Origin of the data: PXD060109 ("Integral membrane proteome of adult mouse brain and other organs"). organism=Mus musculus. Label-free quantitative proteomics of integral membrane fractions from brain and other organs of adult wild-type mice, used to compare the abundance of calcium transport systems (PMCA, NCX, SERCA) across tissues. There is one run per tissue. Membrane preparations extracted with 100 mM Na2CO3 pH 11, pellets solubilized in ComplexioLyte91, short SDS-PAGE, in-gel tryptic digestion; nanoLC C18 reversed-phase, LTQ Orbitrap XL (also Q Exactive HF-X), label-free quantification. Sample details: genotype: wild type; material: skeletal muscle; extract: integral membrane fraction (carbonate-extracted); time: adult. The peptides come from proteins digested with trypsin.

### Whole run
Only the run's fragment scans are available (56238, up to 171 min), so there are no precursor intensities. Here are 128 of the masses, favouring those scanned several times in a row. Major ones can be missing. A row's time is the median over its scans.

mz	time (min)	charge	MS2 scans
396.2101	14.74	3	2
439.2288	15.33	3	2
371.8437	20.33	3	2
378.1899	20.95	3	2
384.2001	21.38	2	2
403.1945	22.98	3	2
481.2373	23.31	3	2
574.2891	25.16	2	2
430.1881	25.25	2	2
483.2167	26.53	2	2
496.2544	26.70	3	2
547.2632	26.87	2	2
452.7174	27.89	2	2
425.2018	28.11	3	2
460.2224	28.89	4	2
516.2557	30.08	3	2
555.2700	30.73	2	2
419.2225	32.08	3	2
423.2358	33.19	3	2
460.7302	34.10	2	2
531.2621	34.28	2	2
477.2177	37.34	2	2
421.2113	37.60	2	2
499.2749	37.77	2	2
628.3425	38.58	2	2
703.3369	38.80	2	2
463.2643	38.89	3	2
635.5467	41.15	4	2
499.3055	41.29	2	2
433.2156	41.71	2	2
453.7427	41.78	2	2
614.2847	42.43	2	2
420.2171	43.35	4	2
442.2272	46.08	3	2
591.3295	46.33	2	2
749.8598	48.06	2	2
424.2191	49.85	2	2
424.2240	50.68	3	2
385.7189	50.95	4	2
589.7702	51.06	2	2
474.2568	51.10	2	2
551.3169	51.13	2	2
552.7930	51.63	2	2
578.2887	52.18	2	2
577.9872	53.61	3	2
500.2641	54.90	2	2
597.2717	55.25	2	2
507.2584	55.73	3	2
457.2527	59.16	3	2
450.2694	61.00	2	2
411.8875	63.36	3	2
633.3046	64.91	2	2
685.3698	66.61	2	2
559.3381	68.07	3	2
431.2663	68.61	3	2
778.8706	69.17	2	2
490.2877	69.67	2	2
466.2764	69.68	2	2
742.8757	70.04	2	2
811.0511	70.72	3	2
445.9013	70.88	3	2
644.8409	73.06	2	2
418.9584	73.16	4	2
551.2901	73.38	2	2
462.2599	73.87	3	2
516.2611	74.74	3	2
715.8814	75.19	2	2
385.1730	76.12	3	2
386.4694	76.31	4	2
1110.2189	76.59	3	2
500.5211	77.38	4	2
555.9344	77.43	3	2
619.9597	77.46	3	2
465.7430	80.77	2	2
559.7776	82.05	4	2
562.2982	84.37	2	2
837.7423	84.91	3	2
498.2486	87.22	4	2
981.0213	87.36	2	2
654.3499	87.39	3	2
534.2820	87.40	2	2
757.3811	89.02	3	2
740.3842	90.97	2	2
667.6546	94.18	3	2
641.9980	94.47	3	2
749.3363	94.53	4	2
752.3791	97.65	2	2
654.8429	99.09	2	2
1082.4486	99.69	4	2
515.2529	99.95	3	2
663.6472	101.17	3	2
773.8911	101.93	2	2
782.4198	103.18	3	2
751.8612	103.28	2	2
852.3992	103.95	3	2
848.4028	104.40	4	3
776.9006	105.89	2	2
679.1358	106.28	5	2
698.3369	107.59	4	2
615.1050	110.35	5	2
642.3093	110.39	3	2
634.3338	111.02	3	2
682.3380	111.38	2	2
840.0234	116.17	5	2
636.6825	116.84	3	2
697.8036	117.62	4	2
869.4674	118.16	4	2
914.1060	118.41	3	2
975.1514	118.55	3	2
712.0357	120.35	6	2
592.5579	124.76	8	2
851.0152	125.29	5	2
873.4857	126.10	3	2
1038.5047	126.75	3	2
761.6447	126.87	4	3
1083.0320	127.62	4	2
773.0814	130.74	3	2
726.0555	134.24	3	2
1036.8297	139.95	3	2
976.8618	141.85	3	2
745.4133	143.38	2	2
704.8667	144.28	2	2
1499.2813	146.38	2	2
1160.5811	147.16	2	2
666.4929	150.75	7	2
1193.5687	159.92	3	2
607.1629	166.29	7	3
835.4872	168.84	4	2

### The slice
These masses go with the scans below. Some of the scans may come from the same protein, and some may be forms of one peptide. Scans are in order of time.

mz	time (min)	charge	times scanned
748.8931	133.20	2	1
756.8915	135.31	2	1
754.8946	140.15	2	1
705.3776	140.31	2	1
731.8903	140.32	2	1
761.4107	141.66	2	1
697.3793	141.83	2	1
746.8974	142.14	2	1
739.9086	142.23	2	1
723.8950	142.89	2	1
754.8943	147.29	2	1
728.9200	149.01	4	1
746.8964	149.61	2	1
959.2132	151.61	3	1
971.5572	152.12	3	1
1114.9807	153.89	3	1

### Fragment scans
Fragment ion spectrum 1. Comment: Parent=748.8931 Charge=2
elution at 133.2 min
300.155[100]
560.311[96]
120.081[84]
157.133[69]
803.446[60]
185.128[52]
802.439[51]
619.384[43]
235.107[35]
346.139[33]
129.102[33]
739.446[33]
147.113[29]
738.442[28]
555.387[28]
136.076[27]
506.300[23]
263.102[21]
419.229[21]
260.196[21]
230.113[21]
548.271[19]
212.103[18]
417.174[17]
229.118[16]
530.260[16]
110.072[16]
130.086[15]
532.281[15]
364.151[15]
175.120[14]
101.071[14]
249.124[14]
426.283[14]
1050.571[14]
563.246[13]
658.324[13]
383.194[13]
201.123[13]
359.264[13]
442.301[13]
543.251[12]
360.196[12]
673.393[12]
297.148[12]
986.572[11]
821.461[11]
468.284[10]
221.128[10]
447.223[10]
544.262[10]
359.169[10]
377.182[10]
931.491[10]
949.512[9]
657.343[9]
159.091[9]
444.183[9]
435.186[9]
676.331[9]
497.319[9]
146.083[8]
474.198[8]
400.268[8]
Marked peaks: y1 (147.11) | y2 (260.20) | y3 (359.26) | y4 (506.30) | y5 (619.38) | y6 (821.46) | y7 (949.51) | y8 (1050.57) | b2 (185.13) | b3 (300.16) | b4 (447.22) | b5 (548.27) | b6 (676.33) | y1-H2O (129.10) | y1-NH3 (130.09) | y4-CH4SO (442.30) | y5-CH4SO (555.39) | y8-CH4SO (986.57) | b5-H2O (530.26) | b6-H2O (658.32) | a2 (157.13) | a4 (419.23) | int(DFT-H2O) (346.14) | int(FTQ-H2O) (359.17) | int(LM(+15.99)V) (360.20) | int(DFT) (364.15) | int(FTQ) (377.18) | imm Q (101.07) | imm F (120.08) | imm W (159.09)
Potential peptides: {"ALDFTQW(+15.99)LM(+15.99)VLK": "fairly high, 90%"}
Source protein: Sarcoplasmic/endoplasmic reticulum calcium ATPase 1 (Atp2a1, Q8R429)

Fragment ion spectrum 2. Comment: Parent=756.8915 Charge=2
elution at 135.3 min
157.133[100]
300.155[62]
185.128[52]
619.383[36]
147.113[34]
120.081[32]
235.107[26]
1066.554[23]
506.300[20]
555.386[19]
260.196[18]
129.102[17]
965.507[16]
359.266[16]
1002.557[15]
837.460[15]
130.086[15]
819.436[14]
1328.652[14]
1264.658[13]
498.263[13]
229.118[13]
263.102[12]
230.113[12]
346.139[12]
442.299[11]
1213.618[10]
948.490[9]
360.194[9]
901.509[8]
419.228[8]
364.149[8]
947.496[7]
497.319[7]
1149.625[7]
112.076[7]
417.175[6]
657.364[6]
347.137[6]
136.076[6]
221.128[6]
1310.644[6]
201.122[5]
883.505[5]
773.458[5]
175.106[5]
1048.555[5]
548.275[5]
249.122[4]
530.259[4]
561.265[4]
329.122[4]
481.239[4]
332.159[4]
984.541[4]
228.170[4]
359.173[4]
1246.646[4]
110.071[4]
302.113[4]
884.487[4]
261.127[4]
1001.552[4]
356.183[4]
Against scan 1, this peptide measures about 16.00 Da heavier. Recurring here: scan 1's b2, b3, b5, y1, y2, y3, y4 and y5. Moved by the same mass: scan 1's y6 to 837.46, y7 to 965.51, y8 to 1066.55.
Marked peaks: y1 (147.11) | y2 (260.20) | y3 (359.27) | y4 (506.30) | y5 (619.38) | y6 (837.46) | y6²⁺ (419.23) | y7 (965.51) | y8 (1066.55) | y9 (1213.62) | y10 (1328.65) | b2 (185.13) | b3 (300.16) | b5 (548.28) | y1-H2O (129.10) | y1-NH3 (130.09) | y4-CH4SO (442.30) | y5-CH4SO (555.39) | y6-CH4SO (773.46) | y7-CH4SO (901.51) | y7-NH3 (948.49) | y8-CH4SO (1002.56) | y8-H2O (1048.56) | y9-CH4SO (1149.63) | y10-CH4SO (1264.66) | y10-H2O (1310.64) | b5-H2O (530.26) | a2 (157.13) | int(LD-CO) (201.12) | int(FT-CO) (221.13) | int(LD) (229.12) | int(TQ) (230.11) | int(DF-CO) (235.11) | int(FT) (249.12) | int(LM(+15.99)) (261.13) | int(DF) (263.10) | int(W(+31.99)L) (332.16) | int(DFT-H2O) (346.14) | int(QW(+31.99)) (347.14) | int(LM(+15.99)V) (360.19) | int(DFT) (364.15) | int(TQW(+31.99)L) (561.27) | imm F (120.08)
Potential peptides: {"ALDFTQW(+31.99)LM(+15.99)VLK": "fairly high, 90%"}
Source protein: Sarcoplasmic/endoplasmic reticulum calcium ATPase 1 (Atp2a1, Q8R429)

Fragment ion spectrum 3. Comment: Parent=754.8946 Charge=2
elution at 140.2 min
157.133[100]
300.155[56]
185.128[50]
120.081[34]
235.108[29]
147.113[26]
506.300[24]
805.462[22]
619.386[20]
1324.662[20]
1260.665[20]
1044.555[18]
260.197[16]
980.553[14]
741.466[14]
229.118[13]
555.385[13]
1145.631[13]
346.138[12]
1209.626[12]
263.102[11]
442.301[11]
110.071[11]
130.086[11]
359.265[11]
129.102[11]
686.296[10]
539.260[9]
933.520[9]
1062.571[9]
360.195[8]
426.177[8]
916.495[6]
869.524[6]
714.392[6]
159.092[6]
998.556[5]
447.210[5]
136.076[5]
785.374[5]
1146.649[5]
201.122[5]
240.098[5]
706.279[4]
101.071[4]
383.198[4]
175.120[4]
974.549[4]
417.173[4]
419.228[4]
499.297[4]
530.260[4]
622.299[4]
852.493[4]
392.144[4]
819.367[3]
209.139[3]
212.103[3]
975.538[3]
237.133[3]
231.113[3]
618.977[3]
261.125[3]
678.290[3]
Compared with scan 1, this peptide measures about 12.00 Da heavier. The peaks in common include that scan's b2, b3, y1, y2, y3, y4 and y5. Moved by the same mass: that scan's y8 to 1062.57.
Marked peaks: y1 (147.11) | y2 (260.20) | y3 (359.27) | y4 (506.30) | y5 (619.39) | y6 (805.46) | y7 (933.52) | y8 (1062.57) | y9 (1209.63) | y10 (1324.66) | b2 (185.13) | b3 (300.16) | y1-H2O (129.10) | y1-NH3 (130.09) | y4-CH4SO (442.30) | y5-CH4SO (555.39) | y6-CH4SO (741.47) | y7-CH4SO (869.52) | y7-NH3 (916.50) | y8-H2O (1044.56) | y9-CH4SO (1145.63) | y10-CH4SO (1260.67) | a2 (157.13) | int(LD-CO) (201.12) | int(LD) (229.12) | int(DF-CO) (235.11) | int(LM(+15.99)) (261.13) | int(DF) (263.10) | int(LM(+15.99)V) (360.20) | int(DFT(+27.99)) (392.14) | imm Q (101.07) | imm F (120.08) | imm W (159.09)
Potential peptides: {"ALDFT(+27.99)QWLM(+15.99)VLK": "fairly high, 90%"}
Source protein: Sarcoplasmic/endoplasmic reticulum calcium ATPase 1 (Atp2a1, Q8R429)

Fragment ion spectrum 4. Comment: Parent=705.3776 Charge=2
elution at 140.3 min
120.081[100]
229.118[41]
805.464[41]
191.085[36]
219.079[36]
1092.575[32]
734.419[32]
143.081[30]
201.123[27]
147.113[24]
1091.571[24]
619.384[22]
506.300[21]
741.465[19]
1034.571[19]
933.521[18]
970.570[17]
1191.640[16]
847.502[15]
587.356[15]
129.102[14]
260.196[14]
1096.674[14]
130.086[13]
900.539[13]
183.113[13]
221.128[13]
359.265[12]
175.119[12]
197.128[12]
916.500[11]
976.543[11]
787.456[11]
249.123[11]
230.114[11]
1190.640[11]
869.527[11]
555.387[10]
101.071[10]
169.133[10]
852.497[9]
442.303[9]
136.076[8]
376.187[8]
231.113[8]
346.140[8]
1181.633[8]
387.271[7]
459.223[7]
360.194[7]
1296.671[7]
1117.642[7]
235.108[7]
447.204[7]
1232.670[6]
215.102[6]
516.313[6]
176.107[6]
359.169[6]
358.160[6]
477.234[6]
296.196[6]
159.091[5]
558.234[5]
Compared with scan 1, the neutral mass is about 87.03 Da lighter. The peaks in common include that scan's y1, y2, y3, y4 and y5.
Marked peaks: y1 (147.11) | y2 (260.20) | y3 (359.27) | y4 (506.30) | y5 (619.38) | y6 (805.46) | y7 (933.52) | y8 (1034.57) | y9 (1181.63) | y10 (1296.67) | b2 (229.12) | b3 (376.19) | b4 (477.23) | y1-H2O (129.10) | y1-NH3 (130.09) | y4-CH4SO (442.30) | y5-CH4SO (555.39) | y6-CH4SO (741.47) | y7-CH4SO (869.53) | y7-NH3 (916.50) | y8-CH4SO (970.57) | y9-CH4SO (1117.64) | y10-CH4SO (1232.67) | b4-H2O (459.22) | a2 (201.12) | int(FT-CO) (221.13) | int(TQ) (230.11) | int(FT-H2O) (231.11) | int(FT) (249.12) | int(LM(+15.99)V) (360.19) | int(WLM(+15.99)) (447.20) | imm Q (101.07) | imm F (120.08) | imm W (159.09)
Potential peptides: {"LDFTQWLM(+15.99)VLK": "high, 99%"}
Source protein: Sarcoplasmic/endoplasmic reticulum calcium ATPase 1 (Atp2a1, Q8R429)

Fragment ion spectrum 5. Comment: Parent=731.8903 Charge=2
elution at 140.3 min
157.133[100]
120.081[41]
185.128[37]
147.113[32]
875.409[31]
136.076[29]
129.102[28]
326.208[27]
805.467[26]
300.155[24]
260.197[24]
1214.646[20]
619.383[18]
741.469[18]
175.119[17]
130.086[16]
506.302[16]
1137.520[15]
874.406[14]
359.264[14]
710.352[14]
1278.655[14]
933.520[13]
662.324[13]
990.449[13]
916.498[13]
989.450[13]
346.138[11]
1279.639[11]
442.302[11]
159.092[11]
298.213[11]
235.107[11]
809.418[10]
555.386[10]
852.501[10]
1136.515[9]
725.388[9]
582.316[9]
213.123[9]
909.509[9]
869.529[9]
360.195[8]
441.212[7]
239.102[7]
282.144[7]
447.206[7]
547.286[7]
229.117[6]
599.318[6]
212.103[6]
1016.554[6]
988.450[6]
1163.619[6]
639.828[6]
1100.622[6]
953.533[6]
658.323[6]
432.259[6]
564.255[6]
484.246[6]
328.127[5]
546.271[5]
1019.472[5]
Relative to scan 1, this peptide measures about 34.01 Da lighter. The peaks in common include scan 1's b2, b3, y1, y2, y3, y4 and y5. Shifted by that mass: that scan's y8 to 1016.55.
Marked peaks: y1 (147.11) | y2 (260.20) | y3 (359.26) | y4 (506.30) | y5 (619.38) | y6 (805.47) | y7 (933.52) | y8 (1016.55) | y9 (1163.62) | y9²⁺ (582.32) | y10 (1278.66) | y10²⁺ (639.83) | b2 (185.13) | b3 (300.16) | b6 (658.32) | y1-H2O (129.10) | y1-NH3 (130.09) | y4-CH4SO (442.30) | y5-CH4SO (555.39) | y6-CH4SO (741.47) | y7-NH3 (916.50) | b3-H2O (282.14) | a2 (157.13) | int(T(-18.01)Q) (212.10) | int(LD) (229.12) | int(DFT(-18.01)-H2O) (328.13) | int(DFT(-18.01)) (346.14) | int(LM(+15.99)V) (360.20) | int(WLM(+15.99)) (447.21) | int(WLM(+15.99)V) (546.27) | imm F (120.08) | imm W (159.09)
Potential peptides: {"ALDFT(-18.01)QWLM(+15.99)VLK": "fairly high, 90%"}
Source protein: Sarcoplasmic/endoplasmic reticulum calcium ATPase 1 (Atp2a1, Q8R429)

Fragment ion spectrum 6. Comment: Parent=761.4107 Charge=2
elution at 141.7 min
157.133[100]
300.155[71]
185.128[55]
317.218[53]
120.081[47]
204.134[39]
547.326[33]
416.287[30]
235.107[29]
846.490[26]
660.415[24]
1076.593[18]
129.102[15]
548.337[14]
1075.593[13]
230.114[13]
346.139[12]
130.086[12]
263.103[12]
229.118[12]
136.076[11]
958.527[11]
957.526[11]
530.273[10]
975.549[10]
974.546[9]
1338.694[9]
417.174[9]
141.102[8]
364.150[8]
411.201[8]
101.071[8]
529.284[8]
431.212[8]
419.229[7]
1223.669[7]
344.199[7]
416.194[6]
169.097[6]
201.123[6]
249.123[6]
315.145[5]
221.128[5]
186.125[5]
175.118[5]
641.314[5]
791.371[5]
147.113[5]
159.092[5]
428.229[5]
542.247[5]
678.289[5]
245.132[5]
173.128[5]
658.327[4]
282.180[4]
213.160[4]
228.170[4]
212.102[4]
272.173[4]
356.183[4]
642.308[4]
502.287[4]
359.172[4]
Marked peaks: none made
Potential peptides: no reliable match

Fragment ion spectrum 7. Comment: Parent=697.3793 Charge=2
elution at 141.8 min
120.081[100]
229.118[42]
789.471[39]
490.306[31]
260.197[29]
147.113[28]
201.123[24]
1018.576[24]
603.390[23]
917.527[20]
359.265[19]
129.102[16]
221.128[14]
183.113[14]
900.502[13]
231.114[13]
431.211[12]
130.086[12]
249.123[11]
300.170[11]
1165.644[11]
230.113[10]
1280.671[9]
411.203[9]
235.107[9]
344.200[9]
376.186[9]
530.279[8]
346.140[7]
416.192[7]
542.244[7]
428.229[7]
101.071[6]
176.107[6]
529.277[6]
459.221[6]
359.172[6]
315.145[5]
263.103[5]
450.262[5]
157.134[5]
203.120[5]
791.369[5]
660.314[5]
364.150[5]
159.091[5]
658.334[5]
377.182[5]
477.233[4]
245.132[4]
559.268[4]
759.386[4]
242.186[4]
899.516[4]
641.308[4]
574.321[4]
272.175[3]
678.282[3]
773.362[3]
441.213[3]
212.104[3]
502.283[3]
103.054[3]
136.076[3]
Relative to scan 4, this peptide measures about 16.00 Da lighter. Shared peaks include scan 4's b2, b3, b4, y1, y2 and y3. Moved by the same mass: that scan's y4 to 490.31, y5 to 603.39, y6 to 789.47, y7 to 917.53, y8 to 1018.58.
Marked peaks: y1 (147.11) | y2 (260.20) | y3 (359.27) | y4 (490.31) | y5 (603.39) | y6 (789.47) | y7 (917.53) | y8 (1018.58) | y9 (1165.64) | y10 (1280.67) | b2 (229.12) | b3 (376.19) | b4 (477.23) | b6 (791.37) | y1-H2O (129.10) | y1-NH3 (130.09) | y2-H2O (242.19) | y7-NH3 (900.50) | y9-H2O²⁺ (574.32) | b4-H2O (459.22) | b6-H2O (773.36) | a2 (201.12) | int(MV-CO) (203.12) | int(TQ-H2O) (212.10) | int(FT-CO) (221.13) | int(TQ) (230.11) | int(MV) (231.11) | int(DF-CO) (235.11) | int(LM) (245.13) | int(FT) (249.12) | int(DF) (263.10) | int(WL-CO) (272.18) | int(WL) (300.17) | int(QW) (315.15) | int(LMV) (344.20) | int(DFT-H2O) (346.14) | int(FTQ-H2O) (359.17) | int(DFT) (364.15) | int(FTQ) (377.18) | int(TQW) (416.19) | int(QWL) (428.23) | int(WLM) (431.21) | int(TQWL) (529.28) | int(WLMV) (530.28) | int(QWLM) (559.27) | imm Q (101.07) | imm F (120.08) | imm W (159.09)
Potential peptides: {"LDFTQWLMVLK": "high, 99%"}
Source protein: Sarcoplasmic/endoplasmic reticulum calcium ATPase 1 (Atp2a1, Q8R429)

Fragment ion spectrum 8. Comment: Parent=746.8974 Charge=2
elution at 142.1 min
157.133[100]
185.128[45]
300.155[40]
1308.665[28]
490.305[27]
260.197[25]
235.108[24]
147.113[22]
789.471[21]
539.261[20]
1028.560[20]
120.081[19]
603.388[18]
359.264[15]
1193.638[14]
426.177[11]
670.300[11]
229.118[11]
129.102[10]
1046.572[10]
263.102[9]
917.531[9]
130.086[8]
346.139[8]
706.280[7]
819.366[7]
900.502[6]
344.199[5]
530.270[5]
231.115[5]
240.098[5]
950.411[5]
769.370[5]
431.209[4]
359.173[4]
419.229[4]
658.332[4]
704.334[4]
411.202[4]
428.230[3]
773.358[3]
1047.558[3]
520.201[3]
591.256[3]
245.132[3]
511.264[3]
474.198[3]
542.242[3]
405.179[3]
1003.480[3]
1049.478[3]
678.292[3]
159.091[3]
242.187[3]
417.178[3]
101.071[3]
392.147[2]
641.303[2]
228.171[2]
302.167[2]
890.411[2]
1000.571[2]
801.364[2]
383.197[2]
Compared with scan 3, this peptide measures about 15.99 Da lighter. Shared peaks include scan 3's b2, b3, y1, y2 and y3. Moved by the same mass: that scan's y4 to 490.31, y5 to 603.39, y6 to 789.47, y7 to 917.53, y8 to 1046.57.
Marked peaks: y1 (147.11) | y2 (260.20) | y3 (359.26) | y4 (490.31) | y5 (603.39) | y6 (789.47) | y7 (917.53) | y8 (1046.57) | y9 (1193.64) | y10 (1308.67) | b2 (185.13) | b3 (300.16) | b7 (890.41) | b8 (1003.48) | y1-H2O (129.10) | y1-NH3 (130.09) | y2-H2O (242.19) | y7-NH3 (900.50) | y8-H2O (1028.56) | a2 (157.13) | int(LD) (229.12) | int(MV) (231.12) | int(DF-CO) (235.11) | int(LM) (245.13) | int(DF) (263.10) | int(LMV) (344.20) | int(DFT(+27.99)) (392.15) | int(FT(+27.99)Q) (405.18) | int(QWL) (428.23) | int(WLM) (431.21) | int(DFT(+27.99)Q) (520.20) | int(FT(+27.99)QW) (591.26) | imm Q (101.07) | imm F (120.08) | imm W (159.09)
Potential peptides: {"ALDFT(+27.99)QWLMVLK": "fairly high, 90%"}
Source protein: Sarcoplasmic/endoplasmic reticulum calcium ATPase 1 (Atp2a1, Q8R429)

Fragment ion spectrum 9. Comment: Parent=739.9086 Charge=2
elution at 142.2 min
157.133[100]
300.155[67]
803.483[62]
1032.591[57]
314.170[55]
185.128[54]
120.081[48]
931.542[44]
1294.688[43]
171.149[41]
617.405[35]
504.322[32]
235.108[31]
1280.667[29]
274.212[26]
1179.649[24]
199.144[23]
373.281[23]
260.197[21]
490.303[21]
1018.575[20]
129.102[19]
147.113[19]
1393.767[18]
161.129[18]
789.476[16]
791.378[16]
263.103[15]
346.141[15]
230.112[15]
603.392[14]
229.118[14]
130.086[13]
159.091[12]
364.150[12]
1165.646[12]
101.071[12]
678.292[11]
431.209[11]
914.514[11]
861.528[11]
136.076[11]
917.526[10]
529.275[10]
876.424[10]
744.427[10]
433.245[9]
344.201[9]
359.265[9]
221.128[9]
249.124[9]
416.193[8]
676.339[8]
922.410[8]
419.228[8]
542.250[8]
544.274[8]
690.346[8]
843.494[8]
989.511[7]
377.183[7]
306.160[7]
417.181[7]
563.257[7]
Marked peaks: none made
Potential peptides: unknown

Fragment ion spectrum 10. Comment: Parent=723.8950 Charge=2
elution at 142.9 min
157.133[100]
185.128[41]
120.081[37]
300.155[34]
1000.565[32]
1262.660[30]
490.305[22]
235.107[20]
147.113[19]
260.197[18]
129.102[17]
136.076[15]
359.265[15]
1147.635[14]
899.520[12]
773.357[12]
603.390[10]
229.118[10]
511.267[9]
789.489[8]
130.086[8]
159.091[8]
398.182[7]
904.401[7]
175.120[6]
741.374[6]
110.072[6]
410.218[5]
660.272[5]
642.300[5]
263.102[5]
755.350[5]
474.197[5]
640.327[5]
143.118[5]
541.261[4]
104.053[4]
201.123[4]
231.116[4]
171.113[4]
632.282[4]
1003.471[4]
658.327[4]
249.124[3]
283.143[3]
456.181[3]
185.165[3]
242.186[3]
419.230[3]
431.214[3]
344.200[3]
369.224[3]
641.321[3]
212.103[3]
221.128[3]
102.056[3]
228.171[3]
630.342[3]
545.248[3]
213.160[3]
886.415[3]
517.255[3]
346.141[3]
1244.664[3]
Marked peaks: y1 (147.11) | y2 (260.20) | y3 (359.27) | y4 (490.31) | y5 (603.39) | y8 (1000.57) | y9 (1147.64) | y10 (1262.66) | b2 (185.13) | b3 (300.16) | y1-H2O (129.10) | y1-NH3 (130.09) | y2-H2O (242.19) | a2 (157.13) | int(VL-CO) (185.17) | int(LD-CO) (201.12) | int(T(-18.01)Q) (212.10) | int(VL) (213.16) | int(LD) (229.12) | int(MV) (231.12) | int(DF-CO) (235.11) | int(DF) (263.10) | int(LMV) (344.20) | int(DFT(-18.01)) (346.14) | int(T(-18.01)QW) (398.18) | int(WLM) (431.21) | int(DFT(-18.01)Q) (474.20) | int(T(-18.01)QWL) (511.27) | int(FT(-18.01)QW) (545.25) | imm M (104.05) | imm F (120.08) | imm W (159.09)
Potential peptides: {"ALDFT(-18.01)QWLMVLK": "low, 50%"}
Source protein: Sarcoplasmic/endoplasmic reticulum calcium ATPase 1 (Atp2a1, Q8R429), if the peptide is right

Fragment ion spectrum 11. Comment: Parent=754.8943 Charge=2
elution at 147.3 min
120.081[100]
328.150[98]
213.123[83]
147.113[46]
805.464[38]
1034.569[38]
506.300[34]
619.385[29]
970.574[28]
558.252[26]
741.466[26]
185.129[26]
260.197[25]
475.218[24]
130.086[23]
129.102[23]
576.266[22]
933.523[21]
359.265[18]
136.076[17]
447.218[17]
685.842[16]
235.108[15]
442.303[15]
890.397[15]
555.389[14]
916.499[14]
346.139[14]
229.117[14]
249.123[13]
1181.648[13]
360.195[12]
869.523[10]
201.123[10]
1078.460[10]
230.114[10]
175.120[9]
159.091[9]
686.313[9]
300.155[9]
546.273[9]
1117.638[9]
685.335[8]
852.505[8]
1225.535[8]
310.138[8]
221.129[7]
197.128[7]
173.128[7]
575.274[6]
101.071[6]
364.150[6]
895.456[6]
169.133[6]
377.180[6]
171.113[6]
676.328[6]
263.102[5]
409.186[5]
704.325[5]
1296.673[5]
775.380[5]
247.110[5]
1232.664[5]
Same precursor as scan 3, but 7 min later. A modification may sit on another residue here, which would move the fragments between the two sites. Recurring here: that scan's y1, y2, y3, y4, y5, y6 and y7.
Marked peaks: y1 (147.11) | y2 (260.20) | y3 (359.27) | y4 (506.30) | y5 (619.39) | y6 (805.46) | y7 (933.52) | y8 (1034.57) | y9 (1181.65) | y10 (1296.67) | b2 (213.12) | b3 (328.15) | b4 (475.22) | b5 (576.27) | b6 (704.33) | b7 (890.40) | y1-H2O (129.10) | y1-NH3 (130.09) | y4-CH4SO (442.30) | y5-CH4SO (555.39) | y6-CH4SO (741.47) | y7-CH4SO (869.52) | y7-NH3 (916.50) | y8-CH4SO (970.57) | y9-CH4SO (1117.64) | y10-CH4SO (1232.66) | b3-H2O (310.14) | b5-H2O (558.25) | b6-H2O (686.31) | a2 (185.13) | a3 (300.16) | a6 (676.33) | int(LD-CO) (201.12) | int(FT-CO) (221.13) | int(LD) (229.12) | int(TQ) (230.11) | int(DF-CO) (235.11) | int(M(+15.99)V) (247.11) | int(FT) (249.12) | int(DF) (263.10) | int(DFT-H2O) (346.14) | int(LM(+15.99)V) (360.20) | int(DFT) (364.15) | int(FTQ) (377.18) | int(WLM(+15.99)V) (546.27) | imm Q (101.07) | imm F (120.08) | imm W (159.09)
Potential peptides: {"(+27.99)-ALDFTQWLM(+15.99)VLK": "fairly high, 90%"}
Source protein: Sarcoplasmic/endoplasmic reticulum calcium ATPase 1 (Atp2a1, Q8R429)

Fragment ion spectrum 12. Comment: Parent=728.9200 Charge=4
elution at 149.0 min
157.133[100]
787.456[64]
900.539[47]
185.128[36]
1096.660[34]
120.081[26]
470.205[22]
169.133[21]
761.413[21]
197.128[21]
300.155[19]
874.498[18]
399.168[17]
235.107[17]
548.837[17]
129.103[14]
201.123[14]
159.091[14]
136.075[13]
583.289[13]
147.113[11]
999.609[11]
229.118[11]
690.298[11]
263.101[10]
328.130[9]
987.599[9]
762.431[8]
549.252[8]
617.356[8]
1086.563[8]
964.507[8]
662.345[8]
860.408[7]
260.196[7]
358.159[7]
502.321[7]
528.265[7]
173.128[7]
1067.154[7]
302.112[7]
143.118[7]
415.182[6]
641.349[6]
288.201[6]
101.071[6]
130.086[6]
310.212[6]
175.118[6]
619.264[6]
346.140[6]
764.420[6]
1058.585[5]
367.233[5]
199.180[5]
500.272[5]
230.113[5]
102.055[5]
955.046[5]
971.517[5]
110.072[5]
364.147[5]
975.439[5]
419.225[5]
Marked peaks: none made
Potential peptides: no peptide assigned

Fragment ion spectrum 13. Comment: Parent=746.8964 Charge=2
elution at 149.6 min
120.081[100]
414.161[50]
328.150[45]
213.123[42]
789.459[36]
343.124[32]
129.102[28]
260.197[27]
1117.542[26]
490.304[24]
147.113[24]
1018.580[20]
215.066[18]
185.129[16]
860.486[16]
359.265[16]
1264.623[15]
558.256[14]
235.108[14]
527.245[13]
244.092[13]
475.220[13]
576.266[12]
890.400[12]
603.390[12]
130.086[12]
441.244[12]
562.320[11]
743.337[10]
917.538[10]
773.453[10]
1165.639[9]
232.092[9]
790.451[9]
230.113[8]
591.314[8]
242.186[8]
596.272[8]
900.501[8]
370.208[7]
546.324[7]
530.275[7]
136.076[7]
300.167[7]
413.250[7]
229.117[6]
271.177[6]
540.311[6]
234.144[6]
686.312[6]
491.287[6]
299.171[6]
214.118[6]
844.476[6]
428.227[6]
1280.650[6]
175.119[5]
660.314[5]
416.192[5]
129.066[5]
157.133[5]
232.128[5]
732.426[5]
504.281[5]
The same precursor as scan 8, but 7 min later. A modification may sit on another residue here, which would move the fragments between the two sites. Shared peaks include scan 8's b7, y1, y2, y3, y4, y5, y6 and y7.
Marked peaks: y1 (147.11) | y2 (260.20) | y3 (359.27) | y4 (490.30) | y5 (603.39) | y6 (789.46) | y7 (917.54) | y8 (1018.58) | y9 (1165.64) | b2 (213.12) | b3 (328.15) | b4 (475.22) | b5 (576.27) | b7 (890.40) | y1-H2O (129.10) | y1-NH3 (130.09) | y2-H2O (242.19) | y7-NH3 (900.50) | b5-H2O (558.26) | b6-H2O (686.31) | a2 (185.13) | int(LD) (229.12) | int(TQ) (230.11) | int(TQW) (416.19) | int(QWL) (428.23) | int(WLMV) (530.28) | imm F (120.08)
Potential peptides: {"(+27.99)-ALDFTQWLMVLK": "fairly high, 90%"}
Source protein: Sarcoplasmic/endoplasmic reticulum calcium ATPase 1 (Atp2a1, Q8R429)

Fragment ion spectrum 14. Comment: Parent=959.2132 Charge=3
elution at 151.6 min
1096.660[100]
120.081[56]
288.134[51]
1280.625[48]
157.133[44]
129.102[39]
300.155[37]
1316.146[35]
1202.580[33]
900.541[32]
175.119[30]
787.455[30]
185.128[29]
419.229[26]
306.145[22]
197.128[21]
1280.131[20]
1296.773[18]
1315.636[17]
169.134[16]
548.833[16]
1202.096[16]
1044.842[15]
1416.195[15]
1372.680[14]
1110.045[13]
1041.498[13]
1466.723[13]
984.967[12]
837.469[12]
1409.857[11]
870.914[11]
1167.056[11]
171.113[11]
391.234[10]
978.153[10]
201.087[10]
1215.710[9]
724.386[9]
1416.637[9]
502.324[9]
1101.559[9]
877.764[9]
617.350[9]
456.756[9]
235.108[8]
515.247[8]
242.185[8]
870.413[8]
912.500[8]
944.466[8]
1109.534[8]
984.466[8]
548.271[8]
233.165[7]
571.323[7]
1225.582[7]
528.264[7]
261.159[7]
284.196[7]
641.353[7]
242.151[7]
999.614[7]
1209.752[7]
Relative to scan 1, the neutral mass is about 1378.85 Da heavier. Recurring here: that scan's b2, b3 and b5.
Marked peaks: y4 (502.32) | y5 (617.35) | y7 (787.46) | y8 (900.54) | y9 (999.61) | y10 (1096.66) | y10²⁺ (548.83) | y11 (1209.75) | y12 (1296.77) | y13 (1409.86) | b2 (185.13) | b3 (300.16) | b5 (548.27) | b10 (1225.58) | y1-H2O (129.10) | y2-H2O (242.19) | a2 (157.13) | int(IGL) (284.20) | imm F (120.08)
Potential peptides: {"ALDFTQW(+3.99)LM(+15.99)VLKISLPVIGLDELLK": "fairly high, 85%"}
Source protein: Sarcoplasmic/endoplasmic reticulum calcium ATPase 1 (Atp2a1, Q8R429)

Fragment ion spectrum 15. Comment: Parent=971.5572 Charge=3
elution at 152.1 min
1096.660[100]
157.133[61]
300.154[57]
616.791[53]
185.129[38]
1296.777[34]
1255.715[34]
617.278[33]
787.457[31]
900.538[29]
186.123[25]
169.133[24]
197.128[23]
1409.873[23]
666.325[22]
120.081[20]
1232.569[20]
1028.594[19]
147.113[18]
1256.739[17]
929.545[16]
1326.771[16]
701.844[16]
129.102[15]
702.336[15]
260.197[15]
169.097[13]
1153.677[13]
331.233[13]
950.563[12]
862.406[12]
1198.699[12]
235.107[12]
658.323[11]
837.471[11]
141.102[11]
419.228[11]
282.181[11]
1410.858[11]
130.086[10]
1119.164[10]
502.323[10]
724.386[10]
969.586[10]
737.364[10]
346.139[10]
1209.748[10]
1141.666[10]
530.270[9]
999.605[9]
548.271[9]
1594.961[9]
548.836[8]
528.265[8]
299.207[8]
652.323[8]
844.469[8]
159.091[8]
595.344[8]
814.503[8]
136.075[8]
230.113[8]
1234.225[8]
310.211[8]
Relative to scan 14, this peptide measures about 37.03 Da heavier. The peaks in common include that scan's y7, y8, y9, y10, y10²⁺, y11, y12 and y13.
Marked peaks: y1 (147.11) | y2 (260.20) | y4 (502.32) | y7 (787.46) | y8 (900.54) | y9 (999.61) | y10 (1096.66) | y10²⁺ (548.84) | y11 (1209.75) | y12 (1296.78) | y13 (1409.87) | y14 (1594.96) | y17²⁺ (969.59) | y19²⁺ (1119.16) | b2 (185.13) | b3 (300.15) | b5 (548.27) | b7 (862.41) | y1-H2O (129.10) | y1-NH3 (130.09) | b6-H2O (658.32) | a2 (157.13) | int(PV-CO) (169.13) | int(PV) (197.13) | int(TQ) (230.11) | int(LK(+57.02)) (299.21) | int(LPV) (310.21) | int(PVIGLD) (595.34) | imm F (120.08) | imm W (159.09)
Potential peptides: {"ALDFTQWLMVLK(+57.02)ISLPVIGLDELLK": "fairly high, 85%", "ALDFTQWLM(+57.02)VLKISLPVIGLDELLK": "very low, 5%"}
The peaks do not settle the modification site.
Source protein: Sarcoplasmic/endoplasmic reticulum calcium ATPase 1 (Atp2a1, Q8R429)

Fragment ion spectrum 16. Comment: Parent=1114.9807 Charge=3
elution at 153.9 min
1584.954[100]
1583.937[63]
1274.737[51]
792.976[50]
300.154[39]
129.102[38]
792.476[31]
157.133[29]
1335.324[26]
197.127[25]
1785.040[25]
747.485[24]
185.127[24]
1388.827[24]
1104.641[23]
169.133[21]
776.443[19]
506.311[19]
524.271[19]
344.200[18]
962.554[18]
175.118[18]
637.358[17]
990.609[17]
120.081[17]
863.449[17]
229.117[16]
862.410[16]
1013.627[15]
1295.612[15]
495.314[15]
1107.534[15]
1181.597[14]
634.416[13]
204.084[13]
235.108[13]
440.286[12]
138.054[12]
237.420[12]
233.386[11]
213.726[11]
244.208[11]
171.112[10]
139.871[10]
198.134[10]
Compared with scan 15, the neutral mass is about 430.27 Da heavier. Shared peaks include that scan's b2, b3 and b7.
Marked peaks: y1 (175.12) | y4 (506.31) | y6 (747.49) | y8²⁺ (495.31) | y9 (1104.64) | y11 (1274.74) | y14 (1583.94) | y14²⁺ (792.48) | b2 (185.13) | b3 (300.15) | b7 (862.41) | a2 (157.13) | int(LMV) (344.20) | imm F (120.08) | y14²⁺ M+1 (792.98) | y14 M+1 (1584.95)
Potential peptides: {"ALDFTQWLMVLKISLPVIGLDELLKFIAR": "fairly high, 90%"}
Source protein: Sarcoplasmic/endoplasmic reticulum calcium ATPase 1 (Atp2a1, Q8R429)

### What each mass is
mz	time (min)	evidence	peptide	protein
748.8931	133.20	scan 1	ALDFTQW(+15.99)LM(+15.99)VLK	Atp2a1
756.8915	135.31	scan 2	ALDFTQW(+31.99)LM(+15.99)VLK	Atp2a1
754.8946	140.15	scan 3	ALDFT(+27.99)QWLM(+15.99)VLK	Atp2a1
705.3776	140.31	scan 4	LDFTQWLM(+15.99)VLK	Atp2a1
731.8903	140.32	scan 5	ALDFT(-18.01)QWLM(+15.99)VLK	Atp2a1
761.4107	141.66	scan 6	not assigned	-
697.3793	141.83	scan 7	LDFTQWLMVLK	Atp2a1
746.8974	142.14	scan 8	ALDFT(+27.99)QWLMVLK	Atp2a1
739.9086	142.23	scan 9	not assigned	-
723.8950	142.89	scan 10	ALDFT(-18.01)QWLMVLK (only a guess)	Atp2a1, if the peptide is right
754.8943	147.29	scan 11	(+27.99)-ALDFTQWLM(+15.99)VLK	Atp2a1
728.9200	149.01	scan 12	not assigned	-
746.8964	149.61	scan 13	(+27.99)-ALDFTQWLMVLK	Atp2a1
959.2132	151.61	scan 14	ALDFTQW(+3.99)LM(+15.99)VLKISLPVIGLDELLK	Atp2a1
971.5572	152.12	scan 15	ALDFTQWLMVLK(+57.02)ISLPVIGLDELLK (site uncertain)	Atp2a1
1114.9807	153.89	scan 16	ALDFTQWLMVLKISLPVIGLDELLKFIAR	Atp2a1

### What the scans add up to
- Scans 1, 2, 3, 4, 5, 7, 8, 11, 13, 14, 15 and 16: 4 peptides of Sarcoplasmic/endoplasmic reticulum calcium ATPase 1 (Atp2a1, Q8R429). These scans cover residues 961-989 of its 994 residues. Scan 10 may belong here too.